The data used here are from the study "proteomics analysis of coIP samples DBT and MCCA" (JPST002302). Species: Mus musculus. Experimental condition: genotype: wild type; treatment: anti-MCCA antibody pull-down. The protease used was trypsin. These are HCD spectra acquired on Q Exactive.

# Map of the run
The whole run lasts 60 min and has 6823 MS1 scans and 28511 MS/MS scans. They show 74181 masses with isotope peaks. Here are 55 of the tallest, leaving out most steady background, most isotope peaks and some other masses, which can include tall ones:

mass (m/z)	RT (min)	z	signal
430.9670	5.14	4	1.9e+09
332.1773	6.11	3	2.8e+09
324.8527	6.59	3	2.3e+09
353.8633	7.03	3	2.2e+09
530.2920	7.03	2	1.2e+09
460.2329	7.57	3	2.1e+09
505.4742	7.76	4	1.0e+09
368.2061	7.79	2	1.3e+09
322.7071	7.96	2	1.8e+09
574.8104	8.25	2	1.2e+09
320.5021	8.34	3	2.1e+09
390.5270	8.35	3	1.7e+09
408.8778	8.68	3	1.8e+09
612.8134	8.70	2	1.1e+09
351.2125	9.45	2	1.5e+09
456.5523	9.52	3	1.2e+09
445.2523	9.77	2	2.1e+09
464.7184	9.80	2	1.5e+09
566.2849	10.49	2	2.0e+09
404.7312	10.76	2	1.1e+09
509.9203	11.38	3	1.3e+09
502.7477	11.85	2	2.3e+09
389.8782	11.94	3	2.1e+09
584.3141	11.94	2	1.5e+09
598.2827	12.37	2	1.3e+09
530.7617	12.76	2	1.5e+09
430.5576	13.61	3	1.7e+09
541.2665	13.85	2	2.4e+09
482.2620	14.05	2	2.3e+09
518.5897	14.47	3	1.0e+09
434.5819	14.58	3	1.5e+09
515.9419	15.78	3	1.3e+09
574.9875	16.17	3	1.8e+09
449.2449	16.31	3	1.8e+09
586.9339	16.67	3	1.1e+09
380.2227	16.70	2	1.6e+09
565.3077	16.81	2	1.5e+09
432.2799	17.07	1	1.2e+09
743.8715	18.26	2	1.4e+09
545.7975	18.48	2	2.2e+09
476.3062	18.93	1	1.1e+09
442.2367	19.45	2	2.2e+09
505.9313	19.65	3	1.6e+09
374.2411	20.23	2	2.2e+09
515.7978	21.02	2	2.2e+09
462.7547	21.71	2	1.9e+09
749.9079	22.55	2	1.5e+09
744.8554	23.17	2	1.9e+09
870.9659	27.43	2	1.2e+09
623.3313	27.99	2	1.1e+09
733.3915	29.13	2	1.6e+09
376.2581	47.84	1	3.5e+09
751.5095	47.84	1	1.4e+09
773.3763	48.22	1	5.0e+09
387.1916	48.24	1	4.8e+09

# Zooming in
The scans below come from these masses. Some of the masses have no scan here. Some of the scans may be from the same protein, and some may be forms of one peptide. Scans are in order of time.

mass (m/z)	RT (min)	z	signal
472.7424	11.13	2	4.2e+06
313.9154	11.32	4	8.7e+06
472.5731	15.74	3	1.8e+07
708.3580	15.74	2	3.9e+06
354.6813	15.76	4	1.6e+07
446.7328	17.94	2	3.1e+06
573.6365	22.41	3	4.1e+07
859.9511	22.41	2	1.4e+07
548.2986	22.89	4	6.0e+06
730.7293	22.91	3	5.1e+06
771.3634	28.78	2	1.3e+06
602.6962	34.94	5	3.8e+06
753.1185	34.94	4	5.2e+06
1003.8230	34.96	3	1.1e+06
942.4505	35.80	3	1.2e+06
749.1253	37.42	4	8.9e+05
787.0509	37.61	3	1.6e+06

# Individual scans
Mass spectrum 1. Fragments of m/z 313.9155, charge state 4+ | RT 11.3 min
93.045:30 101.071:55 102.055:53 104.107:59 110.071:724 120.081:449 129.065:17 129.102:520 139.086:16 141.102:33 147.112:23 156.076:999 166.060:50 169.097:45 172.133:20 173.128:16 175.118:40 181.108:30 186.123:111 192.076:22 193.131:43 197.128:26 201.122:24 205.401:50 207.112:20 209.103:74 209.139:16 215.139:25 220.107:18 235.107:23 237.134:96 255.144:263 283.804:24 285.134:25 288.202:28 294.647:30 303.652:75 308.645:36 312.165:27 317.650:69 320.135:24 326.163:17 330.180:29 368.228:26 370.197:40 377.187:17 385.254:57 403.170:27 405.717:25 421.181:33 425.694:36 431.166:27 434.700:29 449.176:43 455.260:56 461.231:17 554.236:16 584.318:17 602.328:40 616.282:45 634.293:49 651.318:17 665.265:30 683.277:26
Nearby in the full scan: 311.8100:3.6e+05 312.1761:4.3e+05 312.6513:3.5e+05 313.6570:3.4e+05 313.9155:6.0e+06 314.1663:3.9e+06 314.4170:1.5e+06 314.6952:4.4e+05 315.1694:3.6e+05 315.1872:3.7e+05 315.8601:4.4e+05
Peptide call: GKQEAHFSLVH - very high
Labelled peaks: [(156.076, "y1"), (255.144, "y2"), (368.228, "y3"), (455.260, "y4"), (602.328, "y5"), (370.197, "y6++"), (405.717, "y7++"), (186.123, "b2"), (651.318, "b6"), (326.163, "b6++"), (237.134, "y2-H2O"), (584.318, "y5-H2O"), (461.231, "y8-H2O++"), (169.097, "b2-NH3"), (634.293, "b6-NH3"), (317.650, "b6-NH3++"), (434.700, "b8-NH3++"), (173.128, "SL-CO internal"), (181.108, "AH-CO internal"), (201.122, "SL internal"), (207.112, "FS-CO internal"), (209.103, "AH internal"), (235.107, "FS internal"), (285.134, "HF internal"), (101.071, "immonium Q"), (102.055, "immonium E"), (110.071, "immonium H"), (120.081, "immonium F")]

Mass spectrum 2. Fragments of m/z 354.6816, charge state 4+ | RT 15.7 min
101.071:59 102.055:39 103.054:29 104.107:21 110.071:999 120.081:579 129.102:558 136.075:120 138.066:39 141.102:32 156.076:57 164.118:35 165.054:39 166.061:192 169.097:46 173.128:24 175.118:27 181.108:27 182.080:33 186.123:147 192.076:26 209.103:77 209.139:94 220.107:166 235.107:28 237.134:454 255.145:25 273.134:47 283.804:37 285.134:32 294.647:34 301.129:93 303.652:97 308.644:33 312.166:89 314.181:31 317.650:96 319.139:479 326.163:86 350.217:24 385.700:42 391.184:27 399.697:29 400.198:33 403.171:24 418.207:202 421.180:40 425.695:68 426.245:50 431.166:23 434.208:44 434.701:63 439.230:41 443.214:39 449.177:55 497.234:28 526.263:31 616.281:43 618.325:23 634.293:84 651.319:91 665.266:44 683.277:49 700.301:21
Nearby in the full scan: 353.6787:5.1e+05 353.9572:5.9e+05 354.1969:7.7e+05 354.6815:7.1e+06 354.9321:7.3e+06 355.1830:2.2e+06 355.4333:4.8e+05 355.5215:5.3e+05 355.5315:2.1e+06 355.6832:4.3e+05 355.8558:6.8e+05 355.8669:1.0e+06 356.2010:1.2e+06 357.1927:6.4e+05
Compared with scan 1, the neutral mass is about 163.06 Da heavier. Recurring here: that scan's b2, b6 and b6++. Shifted by that mass: that scan's y1 to 319.139 (y2 here), y2 to 418.207 (y3 here), y4 to 618.325 (y5 here).
Peptide call: GKQEAHFSLVHY - very high
Labelled peaks: [(182.080, "y1"), (319.139, "y2"), (418.207, "y3"), (618.325, "y5"), (186.123, "b2"), (314.181, "b3"), (651.319, "b6"), (326.163, "b6++"), (399.697, "b7++"), (443.214, "b8++"), (301.129, "y2-H2O"), (400.198, "y3-H2O"), (169.097, "b2-NH3"), (497.234, "b5-NH3"), (634.293, "b6-NH3"), (317.650, "b6-NH3++"), (391.184, "b7-NH3++"), (434.208, "b8-H2O++"), (434.701, "b8-NH3++"), (181.108, "AH-CO internal"), (209.103, "AH internal"), (209.139, "VH-CO internal"), (235.107, "FS internal"), (237.134, "VH internal"), (285.134, "HF internal"), (350.217, "LVH internal"), (101.071, "immonium Q"), (102.055, "immonium E"), (110.071, "immonium H"), (120.081, "immonium F"), (136.075, "immonium Y")]

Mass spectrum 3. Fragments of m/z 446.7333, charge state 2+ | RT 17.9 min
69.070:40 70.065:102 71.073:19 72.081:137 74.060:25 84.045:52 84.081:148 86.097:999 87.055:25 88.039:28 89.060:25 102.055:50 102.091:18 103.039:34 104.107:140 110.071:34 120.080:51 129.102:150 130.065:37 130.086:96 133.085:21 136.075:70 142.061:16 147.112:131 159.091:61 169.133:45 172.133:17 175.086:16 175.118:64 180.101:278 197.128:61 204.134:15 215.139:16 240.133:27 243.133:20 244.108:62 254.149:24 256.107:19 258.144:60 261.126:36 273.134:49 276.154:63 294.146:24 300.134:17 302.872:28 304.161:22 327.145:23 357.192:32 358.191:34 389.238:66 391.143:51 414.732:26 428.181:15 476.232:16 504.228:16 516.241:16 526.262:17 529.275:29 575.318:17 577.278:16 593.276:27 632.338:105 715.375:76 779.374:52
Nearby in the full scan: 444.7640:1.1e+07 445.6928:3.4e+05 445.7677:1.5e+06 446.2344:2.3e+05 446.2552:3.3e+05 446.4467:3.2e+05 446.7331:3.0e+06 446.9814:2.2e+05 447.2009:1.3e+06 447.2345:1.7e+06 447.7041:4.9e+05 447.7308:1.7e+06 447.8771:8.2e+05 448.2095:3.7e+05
Peptide call: IM(+15.99)GWLEK - very high
Labelled peaks: [(147.112, "y1"), (276.154, "y2"), (389.238, "y3"), (575.318, "y4"), (632.338, "y5"), (779.374, "y6"), (261.126, "b2"), (504.228, "b4"), (129.102, "y1-H2O"), (130.086, "y1-NH3"), (258.144, "y2-H2O"), (715.375, "y6-CH4SO"), (197.128, "b2-CH4SO"), (254.149, "b3-CH4SO"), (300.134, "b3-H2O"), (476.232, "a4"), (414.732, "prec-CH4SO++"), (215.139, "LE-CO internal"), (243.133, "LE internal"), (244.108, "GW internal"), (357.192, "GWL internal"), (391.143, "M(+15.99)GW internal"), (84.045, "immonium E-H2O"), (84.081, "immonium K-NH3"), (86.097, "immonium L/I"), (102.055, "immonium E"), (159.091, "immonium W")]

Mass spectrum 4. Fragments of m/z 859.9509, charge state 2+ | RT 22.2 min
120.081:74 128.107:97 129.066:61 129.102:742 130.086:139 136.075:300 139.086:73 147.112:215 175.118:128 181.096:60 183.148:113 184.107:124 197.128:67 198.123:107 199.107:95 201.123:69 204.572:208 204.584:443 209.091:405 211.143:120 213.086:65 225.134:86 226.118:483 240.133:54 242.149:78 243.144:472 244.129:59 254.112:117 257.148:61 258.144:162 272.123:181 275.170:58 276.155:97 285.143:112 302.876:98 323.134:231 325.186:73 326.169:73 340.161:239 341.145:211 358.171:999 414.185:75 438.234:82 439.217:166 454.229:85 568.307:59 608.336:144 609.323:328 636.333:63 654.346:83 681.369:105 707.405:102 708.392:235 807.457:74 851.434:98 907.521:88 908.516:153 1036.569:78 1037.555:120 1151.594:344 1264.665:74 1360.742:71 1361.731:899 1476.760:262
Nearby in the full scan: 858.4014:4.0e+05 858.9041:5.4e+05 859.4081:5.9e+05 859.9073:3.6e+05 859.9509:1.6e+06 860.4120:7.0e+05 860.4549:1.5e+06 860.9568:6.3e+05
Peptide call: NKDPLNETVVGLYQ(+0.98)K - high
Labelled peaks: [(147.112, "y1"), (276.155, "y2"), (439.217, "y3"), (609.323, "y5"), (708.392, "y6"), (807.457, "y7"), (908.516, "y8"), (1037.555, "y9"), (1151.594, "y10"), (1264.665, "y11"), (1361.731, "y12"), (681.369, "y12++"), (1476.760, "y13"), (243.144, "b2"), (358.171, "b3"), (568.307, "b5"), (129.102, "y1-H2O"), (130.086, "y1-NH3"), (258.144, "y2-H2O"), (225.134, "b2-H2O"), (226.118, "b2-NH3"), (340.161, "b3-H2O"), (341.145, "b3-NH3"), (851.434, "prec-NH3++"), (183.148, "PL-CO internal"), (201.123, "TV internal"), (211.143, "PL internal"), (213.086, "DP internal"), (244.129, "KD internal"), (325.186, "PLN internal"), (326.169, "DPL internal"), (454.229, "PLNE internal"), (654.346, "PLNETV internal"), (136.075, "immonium Y")]

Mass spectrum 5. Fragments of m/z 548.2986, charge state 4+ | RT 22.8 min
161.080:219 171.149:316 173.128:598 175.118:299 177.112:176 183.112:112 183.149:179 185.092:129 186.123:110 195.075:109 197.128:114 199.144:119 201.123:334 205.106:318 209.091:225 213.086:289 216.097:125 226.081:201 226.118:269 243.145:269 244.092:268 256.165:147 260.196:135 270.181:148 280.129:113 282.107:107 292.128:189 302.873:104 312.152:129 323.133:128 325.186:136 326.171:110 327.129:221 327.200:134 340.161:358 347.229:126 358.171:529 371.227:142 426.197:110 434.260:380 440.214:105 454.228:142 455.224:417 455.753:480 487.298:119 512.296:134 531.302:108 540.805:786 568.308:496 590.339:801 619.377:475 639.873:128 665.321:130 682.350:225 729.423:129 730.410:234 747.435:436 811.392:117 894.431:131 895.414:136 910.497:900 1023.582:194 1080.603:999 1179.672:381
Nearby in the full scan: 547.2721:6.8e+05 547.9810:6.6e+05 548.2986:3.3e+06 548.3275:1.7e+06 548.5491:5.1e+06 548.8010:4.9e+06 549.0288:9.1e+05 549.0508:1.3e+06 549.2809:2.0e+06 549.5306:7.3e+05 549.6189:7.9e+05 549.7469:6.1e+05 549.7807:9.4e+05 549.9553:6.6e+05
Compared with scan 4, this peptide measures about 471.28 Da heavier. Shared peaks include that scan's b2, b3 and b5. Shifted by that mass: that scan's y2 to 747.435 (y6 here), y3 to 910.497 (y7 here), y5 to 1080.603 (y9 here), y6 to 1179.672 (y10 here).
Peptide call: NKDPLNETVVGLYQK(+57.02)SSLK - high
Labelled peaks: [(260.196, "y2"), (347.229, "y3"), (434.260, "y4"), (619.377, "y5"), (747.435, "y6"), (910.497, "y7"), (455.753, "y7++"), (1023.582, "y8"), (512.296, "y8++"), (1080.603, "y9"), (540.805, "y9++"), (1179.672, "y10"), (590.339, "y10++"), (639.873, "y11++"), (243.145, "b2"), (358.171, "b3"), (455.224, "b4"), (568.308, "b5"), (682.350, "b6"), (811.392, "b7"), (729.423, "y6-H2O"), (730.410, "y6-NH3"), (226.118, "b2-NH3"), (340.161, "b3-H2O"), (665.321, "b6-NH3"), (894.431, "b8-H2O"), (895.414, "b8-NH3"), (171.149, "VV-CO internal"), (173.128, "TV-CO internal"), (183.112, "TV-H2O internal"), (185.092, "DP-CO internal"), (199.144, "VV internal"), (201.123, "TV internal"), (213.086, "DP internal"), (216.097, "NE-CO internal"), (226.081, "NE-H2O internal"), (244.092, "NE internal"), (256.165, "VVG internal"), (270.181, "VGL internal"), (292.128, "YQ internal"), (325.186, "PLN internal"), (326.171, "DPL internal"), (440.214, "DPLN internal"), (454.228, "PLNE internal")]

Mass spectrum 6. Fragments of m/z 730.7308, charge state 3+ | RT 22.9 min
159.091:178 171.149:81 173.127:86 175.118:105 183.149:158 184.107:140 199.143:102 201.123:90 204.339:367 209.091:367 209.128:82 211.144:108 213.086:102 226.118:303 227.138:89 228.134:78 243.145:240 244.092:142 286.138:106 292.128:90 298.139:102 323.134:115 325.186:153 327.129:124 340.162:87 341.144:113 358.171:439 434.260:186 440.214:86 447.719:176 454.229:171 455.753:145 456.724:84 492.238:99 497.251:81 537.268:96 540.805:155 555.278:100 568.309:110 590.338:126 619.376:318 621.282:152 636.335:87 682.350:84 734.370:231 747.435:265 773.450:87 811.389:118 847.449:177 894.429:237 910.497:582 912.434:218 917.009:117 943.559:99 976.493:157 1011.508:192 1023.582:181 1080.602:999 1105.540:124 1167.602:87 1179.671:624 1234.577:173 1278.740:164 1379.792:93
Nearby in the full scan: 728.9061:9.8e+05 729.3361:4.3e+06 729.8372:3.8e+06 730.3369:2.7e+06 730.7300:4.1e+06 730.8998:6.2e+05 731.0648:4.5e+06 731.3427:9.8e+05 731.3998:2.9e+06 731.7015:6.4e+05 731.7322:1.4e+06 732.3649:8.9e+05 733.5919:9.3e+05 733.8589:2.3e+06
The same neutral mass as scan 5, at another charge and at about the same time. Recurring here: scan 5's y6, y7, y7++, y8, y9, y9++, y10 and y10++.
Peptide call: NKDPLNETVVGLYQK(+57.02)SSLK - high
Labelled peaks: [(434.260, "y4"), (619.376, "y5"), (747.435, "y6"), (910.497, "y7"), (455.753, "y7++"), (1023.582, "y8"), (1080.602, "y9"), (540.805, "y9++"), (1179.671, "y10"), (590.338, "y10++"), (1278.740, "y11"), (1379.792, "y12"), (917.009, "y16++"), (243.145, "b2"), (358.171, "b3"), (568.309, "b5"), (682.350, "b6"), (811.389, "b7"), (912.434, "b8"), (456.724, "b8++"), (1011.508, "b9"), (1167.602, "b11"), (226.118, "b2-NH3"), (340.162, "b3-H2O"), (341.144, "b3-NH3"), (894.429, "b8-H2O"), (447.719, "b8-H2O++"), (497.251, "b9-H2O++"), (171.149, "VV-CO internal"), (173.127, "TV-CO internal"), (183.149, "PL-CO internal"), (199.143, "VV internal"), (201.123, "TV internal"), (211.144, "PL internal"), (213.086, "DP internal"), (228.134, "LN internal"), (244.092, "NE internal"), (292.128, "YQ internal"), (325.186, "PLN internal"), (440.214, "DPLN internal"), (454.229, "PLNE internal"), (555.278, "PLNET internal")]

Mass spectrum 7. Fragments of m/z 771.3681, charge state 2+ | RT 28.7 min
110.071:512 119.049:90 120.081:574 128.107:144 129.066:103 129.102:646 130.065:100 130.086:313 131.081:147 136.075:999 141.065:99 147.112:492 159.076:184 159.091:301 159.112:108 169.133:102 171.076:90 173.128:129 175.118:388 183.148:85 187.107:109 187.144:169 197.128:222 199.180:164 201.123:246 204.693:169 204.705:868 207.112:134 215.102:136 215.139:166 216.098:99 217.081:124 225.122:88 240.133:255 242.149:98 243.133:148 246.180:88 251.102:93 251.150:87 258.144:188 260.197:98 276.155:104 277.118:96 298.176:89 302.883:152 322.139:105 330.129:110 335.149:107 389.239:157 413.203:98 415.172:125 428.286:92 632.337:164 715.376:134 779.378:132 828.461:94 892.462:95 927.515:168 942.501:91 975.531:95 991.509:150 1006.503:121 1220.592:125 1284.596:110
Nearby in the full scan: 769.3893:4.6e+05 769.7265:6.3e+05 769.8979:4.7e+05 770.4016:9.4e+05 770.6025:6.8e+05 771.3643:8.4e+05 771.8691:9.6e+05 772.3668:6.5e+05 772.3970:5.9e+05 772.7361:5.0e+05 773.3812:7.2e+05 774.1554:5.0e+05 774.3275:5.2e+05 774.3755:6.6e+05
Compared with scan 3, this peptide measures about 649.27 Da heavier. Recurring here: that scan's y1, y2, y3, y5 and y6.
Peptide call: GTVDYNIM(+15.99)GWLEK - very high
Labelled peaks: [(147.112, "y1"), (276.155, "y2"), (389.239, "y3"), (632.337, "y5"), (779.378, "y6"), (892.462, "y7"), (1006.503, "y8"), (1284.596, "y10"), (159.076, "b2"), (258.144, "b3"), (129.102, "y1-H2O"), (130.086, "y1-NH3"), (715.376, "y6-CH4SO"), (828.461, "y7-CH4SO"), (942.501, "y8-CH4SO"), (1220.592, "y10-CH4SO"), (141.065, "b2-H2O"), (240.133, "b3-H2O"), (131.081, "a2"), (136.075, "immonium Y"), (159.091, "immonium W")]

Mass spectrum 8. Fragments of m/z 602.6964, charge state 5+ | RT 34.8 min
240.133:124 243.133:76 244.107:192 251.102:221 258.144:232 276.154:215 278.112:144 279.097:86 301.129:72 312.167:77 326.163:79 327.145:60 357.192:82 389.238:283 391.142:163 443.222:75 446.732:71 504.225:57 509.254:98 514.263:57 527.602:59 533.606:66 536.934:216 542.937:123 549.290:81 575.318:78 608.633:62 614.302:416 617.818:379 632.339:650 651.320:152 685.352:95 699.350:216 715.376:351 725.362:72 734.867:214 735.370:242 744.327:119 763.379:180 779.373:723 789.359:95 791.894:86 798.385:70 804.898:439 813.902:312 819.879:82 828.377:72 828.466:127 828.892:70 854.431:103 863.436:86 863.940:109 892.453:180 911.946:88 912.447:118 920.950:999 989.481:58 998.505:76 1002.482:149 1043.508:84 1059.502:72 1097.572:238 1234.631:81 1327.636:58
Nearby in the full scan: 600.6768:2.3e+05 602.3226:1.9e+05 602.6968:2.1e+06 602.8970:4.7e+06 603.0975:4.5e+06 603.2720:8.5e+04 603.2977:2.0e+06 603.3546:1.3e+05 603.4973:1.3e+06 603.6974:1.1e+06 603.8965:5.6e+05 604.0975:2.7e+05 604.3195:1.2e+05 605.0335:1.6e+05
Compared with scan 7, the neutral mass is about 1467.72 Da heavier. Recurring here: scan 7's y2, y3, y5, y6 and y7.
Peptide call: GKQEAHFSLVHYAGTVDYNIM(+15.99)GWLEK - very high
Labelled peaks: [(276.154, "y2"), (389.238, "y3"), (575.318, "y4"), (632.339, "y5"), (779.373, "y6"), (892.453, "y7"), (446.732, "y7++"), (443.222, "b4"), (514.263, "b5"), (651.320, "b6"), (326.163, "b6++"), (798.385, "b7"), (998.505, "b9"), (1097.572, "b10"), (549.290, "b10++"), (1234.631, "b11"), (617.818, "b11++"), (699.350, "b12++"), (734.867, "b13++"), (763.379, "b14++"), (509.254, "b14+++"), (813.902, "b15++"), (542.937, "b15+++"), (863.436, "b16++"), (920.950, "b17++"), (614.302, "b17+++"), (1002.482, "b18++"), (1059.502, "b19++"), (258.144, "y2-H2O"), (715.376, "y6-CH4SO"), (989.481, "y8-NH3"), (804.898, "b15-H2O++"), (854.431, "b16-H2O++"), (911.946, "b17-H2O++"), (243.133, "LE internal"), (244.107, "GW internal"), (251.102, "DY-CO internal"), (278.112, "YN internal"), (279.097, "DY internal"), (301.129, "HY internal"), (357.192, "GWL internal"), (391.142, "M(+15.99)GW internal"), (504.225, "IM(+15.99)GW internal"), (735.370, "b13++ M+1"), (863.940, "b16++ M+1"), (912.447, "b17-H2O++ M+1")]

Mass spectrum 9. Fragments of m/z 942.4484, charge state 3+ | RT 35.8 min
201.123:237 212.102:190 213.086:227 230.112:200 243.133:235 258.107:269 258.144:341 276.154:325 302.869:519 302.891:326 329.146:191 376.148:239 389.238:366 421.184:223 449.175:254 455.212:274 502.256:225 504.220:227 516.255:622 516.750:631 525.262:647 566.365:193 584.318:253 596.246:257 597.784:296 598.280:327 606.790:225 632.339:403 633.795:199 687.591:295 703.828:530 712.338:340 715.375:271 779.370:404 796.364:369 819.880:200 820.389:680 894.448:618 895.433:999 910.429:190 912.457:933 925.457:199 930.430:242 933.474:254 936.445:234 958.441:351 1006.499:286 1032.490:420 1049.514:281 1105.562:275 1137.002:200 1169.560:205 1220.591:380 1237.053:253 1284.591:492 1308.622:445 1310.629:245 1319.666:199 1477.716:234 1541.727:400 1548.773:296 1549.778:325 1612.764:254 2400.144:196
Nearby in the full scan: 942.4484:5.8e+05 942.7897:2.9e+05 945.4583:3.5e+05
Peptide call: QEAHFSLVHYAGTVDYNIM(+15.99)GWLEK as its M+1 isotope - very high
Labelled peaks: [(276.154, "y2"), (389.238, "y3"), (632.339, "y5"), (779.370, "y6"), (1006.499, "y8"), (1169.560, "y9"), (1284.591, "y10"), (1541.727, "y13"), (1612.764, "y14"), (258.107, "b2"), (329.146, "b3"), (912.457, "b8"), (1049.514, "b9"), (525.262, "b9++"), (606.790, "b10++"), (258.144, "y2-H2O"), (715.375, "y6-CH4SO"), (1105.562, "y9-CH4SO"), (1220.591, "y10-CH4SO"), (1319.666, "y11-CH4SO"), (1548.773, "y14-CH4SO"), (449.175, "b4-NH3"), (596.246, "b5-NH3"), (796.364, "b7-NH3"), (894.448, "b8-H2O"), (895.433, "b8-NH3"), (1032.490, "b9-NH3"), (516.255, "b9-H2O++"), (516.750, "b9-NH3++"), (597.784, "b10-H2O++"), (598.280, "b10-NH3++"), (633.795, "b11-NH3++"), (712.338, "b13-H2O++"), (819.880, "b15-NH3++"), (230.112, "a2"), (936.445, "prec-NH3+++"), (201.123, "SL internal"), (243.133, "LE internal"), (820.389, "b15-NH3++ M+1"), (1549.778, "y14-CH4SO M+1")]

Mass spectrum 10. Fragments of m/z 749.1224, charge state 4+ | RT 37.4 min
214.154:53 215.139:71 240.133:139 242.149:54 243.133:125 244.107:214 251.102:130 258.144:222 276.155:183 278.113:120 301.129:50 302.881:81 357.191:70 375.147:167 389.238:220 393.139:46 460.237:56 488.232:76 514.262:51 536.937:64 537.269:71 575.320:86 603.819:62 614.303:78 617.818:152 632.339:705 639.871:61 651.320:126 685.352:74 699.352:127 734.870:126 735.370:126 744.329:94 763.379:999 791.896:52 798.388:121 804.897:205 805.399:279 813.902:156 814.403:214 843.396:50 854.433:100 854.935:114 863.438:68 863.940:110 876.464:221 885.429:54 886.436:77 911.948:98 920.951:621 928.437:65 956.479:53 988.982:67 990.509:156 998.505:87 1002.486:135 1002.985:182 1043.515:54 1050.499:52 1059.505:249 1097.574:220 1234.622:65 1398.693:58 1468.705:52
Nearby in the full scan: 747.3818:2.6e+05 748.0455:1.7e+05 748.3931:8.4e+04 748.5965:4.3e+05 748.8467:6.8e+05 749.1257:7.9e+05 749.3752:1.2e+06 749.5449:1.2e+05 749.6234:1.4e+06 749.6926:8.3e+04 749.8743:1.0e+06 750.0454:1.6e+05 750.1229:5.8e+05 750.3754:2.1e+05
Compared with scan 8, the neutral mass is about 15.99 Da lighter. Recurring here: that scan's b17++, b17+++, b18++, b19++, y2, y3, y4 and y5. Moved by the same mass: that scan's y6 to 763.379, y7 to 876.464.
Peptide call: GKQEAHFSLVHYAGTVDYNIMGWLEK - very high
Labelled peaks: [(276.155, "y2"), (389.238, "y3"), (575.320, "y4"), (632.339, "y5"), (763.379, "y6"), (876.464, "y7"), (990.509, "y8"), (514.262, "b5"), (651.320, "b6"), (798.388, "b7"), (885.429, "b8"), (998.505, "b9"), (1097.574, "b10"), (1234.622, "b11"), (617.818, "b11++"), (699.352, "b12++"), (734.870, "b13++"), (813.902, "b15++"), (863.438, "b16++"), (920.951, "b17++"), (614.303, "b17+++"), (1002.486, "b18++"), (1059.505, "b19++"), (258.144, "y2-H2O"), (804.897, "b15-H2O++"), (854.433, "b16-H2O++"), (911.948, "b17-H2O++"), (1050.499, "b19-H2O++"), (215.139, "LE-CO internal"), (243.133, "LE internal"), (244.107, "GW internal"), (278.113, "YN internal"), (301.129, "HY internal"), (357.191, "GWL internal"), (375.147, "MGW internal"), (393.139, "DYN internal"), (488.232, "IMGW internal"), (735.370, "b13++ M+1"), (805.399, "b15-H2O++ M+1"), (814.403, "b15++ M+1"), (854.935, "b16-H2O++ M+1"), (863.940, "b16++ M+1"), (1002.985, "b18++ M+1")]

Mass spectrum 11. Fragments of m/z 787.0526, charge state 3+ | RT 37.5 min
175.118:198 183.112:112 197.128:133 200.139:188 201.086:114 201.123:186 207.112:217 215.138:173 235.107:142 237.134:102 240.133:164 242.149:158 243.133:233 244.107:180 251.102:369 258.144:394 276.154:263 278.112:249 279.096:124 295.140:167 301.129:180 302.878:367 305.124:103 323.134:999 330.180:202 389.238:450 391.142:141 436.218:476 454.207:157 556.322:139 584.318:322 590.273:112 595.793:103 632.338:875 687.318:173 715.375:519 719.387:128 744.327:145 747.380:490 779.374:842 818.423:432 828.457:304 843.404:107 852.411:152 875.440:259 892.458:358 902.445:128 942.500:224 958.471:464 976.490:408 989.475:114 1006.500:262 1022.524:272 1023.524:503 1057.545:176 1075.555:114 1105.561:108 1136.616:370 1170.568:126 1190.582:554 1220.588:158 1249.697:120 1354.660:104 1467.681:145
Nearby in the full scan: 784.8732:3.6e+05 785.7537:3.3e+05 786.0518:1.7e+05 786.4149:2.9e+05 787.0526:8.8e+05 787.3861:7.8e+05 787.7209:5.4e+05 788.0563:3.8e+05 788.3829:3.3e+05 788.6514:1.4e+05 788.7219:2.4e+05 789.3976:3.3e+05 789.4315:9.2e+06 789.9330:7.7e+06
Relative to scan 8, the neutral mass is about 650.31 Da lighter. Shared peaks include that scan's y2, y3, y5, y6 and y7. Moved by the same mass, divided by the ion's charge: scan 8's b11 to 584.318 (b5 here), b17++ to 595.793 (b11++ here).
Peptide call: FSLVHYAGTVDYNIM(+15.99)GWLEK - very high
Labelled peaks: [(276.154, "y2"), (389.238, "y3"), (632.338, "y5"), (779.374, "y6"), (892.458, "y7"), (1006.500, "y8"), (235.107, "b2"), (584.318, "b5"), (747.380, "b6"), (818.423, "b7"), (875.440, "b8"), (976.490, "b9"), (1075.555, "b10"), (1190.582, "b11"), (595.793, "b11++"), (1467.681, "b13"), (258.144, "y2-H2O"), (715.375, "y6-CH4SO"), (828.457, "y7-CH4SO"), (942.500, "y8-CH4SO"), (989.475, "y8-NH3"), (1105.561, "y9-CH4SO"), (1220.588, "y10-CH4SO"), (330.180, "b3-H2O"), (958.471, "b9-H2O"), (1057.545, "b10-H2O"), (207.112, "a2"), (556.322, "a5"), (719.387, "a6"), (183.112, "SL-H2O internal"), (201.123, "SL internal"), (215.138, "LE-CO internal"), (237.134, "VH internal"), (243.133, "LE internal"), (244.107, "GW internal"), (251.102, "DY-CO internal"), (278.112, "YN internal"), (279.096, "DY internal"), (301.129, "HY internal"), (391.142, "M(+15.99)GW internal")]

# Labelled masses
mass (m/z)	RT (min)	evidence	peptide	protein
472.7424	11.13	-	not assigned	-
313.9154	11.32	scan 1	GKQEAHFSLVH	Myh6 (or a close relative)
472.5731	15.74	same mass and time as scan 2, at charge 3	GKQEAHFSLVHY	Myh6 (or a close relative)
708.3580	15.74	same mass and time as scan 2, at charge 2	GKQEAHFSLVHY	Myh6 (or a close relative)
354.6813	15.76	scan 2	GKQEAHFSLVHY	Myh6 (or a close relative)
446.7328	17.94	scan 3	IM(+15.99)GWLEK	Myh6
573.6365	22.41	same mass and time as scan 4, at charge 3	NKDPLNETVVGLYQ(+0.98)K	Myh6 (or a close relative)
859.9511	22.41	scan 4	NKDPLNETVVGLYQ(+0.98)K	Myh6 (or a close relative)
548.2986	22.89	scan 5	NKDPLNETVVGLYQK(+57.02)SSLK	Myh6 (or a close relative)
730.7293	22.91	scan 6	NKDPLNETVVGLYQK(+57.02)SSLK	Myh6 (or a close relative)
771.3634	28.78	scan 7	GTVDYNIM(+15.99)GWLEK	Myh6
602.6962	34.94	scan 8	GKQEAHFSLVHYAGTVDYNIM(+15.99)GWLEK	Myh6
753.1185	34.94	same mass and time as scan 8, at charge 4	GKQEAHFSLVHYAGTVDYNIM(+15.99)GWLEK	Myh6
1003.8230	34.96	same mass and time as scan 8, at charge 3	GKQEAHFSLVHYAGTVDYNIM(+15.99)GWLEK	Myh6
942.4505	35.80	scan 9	QEAHFSLVHYAGTVDYNIM(+15.99)GWLEK as its M+1 isotope	Myh6
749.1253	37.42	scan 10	GKQEAHFSLVHYAGTVDYNIMGWLEK	Myh6
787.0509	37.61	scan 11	FSLVHYAGTVDYNIM(+15.99)GWLEK	Myh6

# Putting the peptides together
- Scans 1, 2, 3, 4, 5, 6, 7, 8, 9, 10 and 11: 9 peptides of Myosin-6 (Myh6, Q02566). These scans cover residues 572-616 of its 1938 residues. 4 of the peptides could also come from a close relative.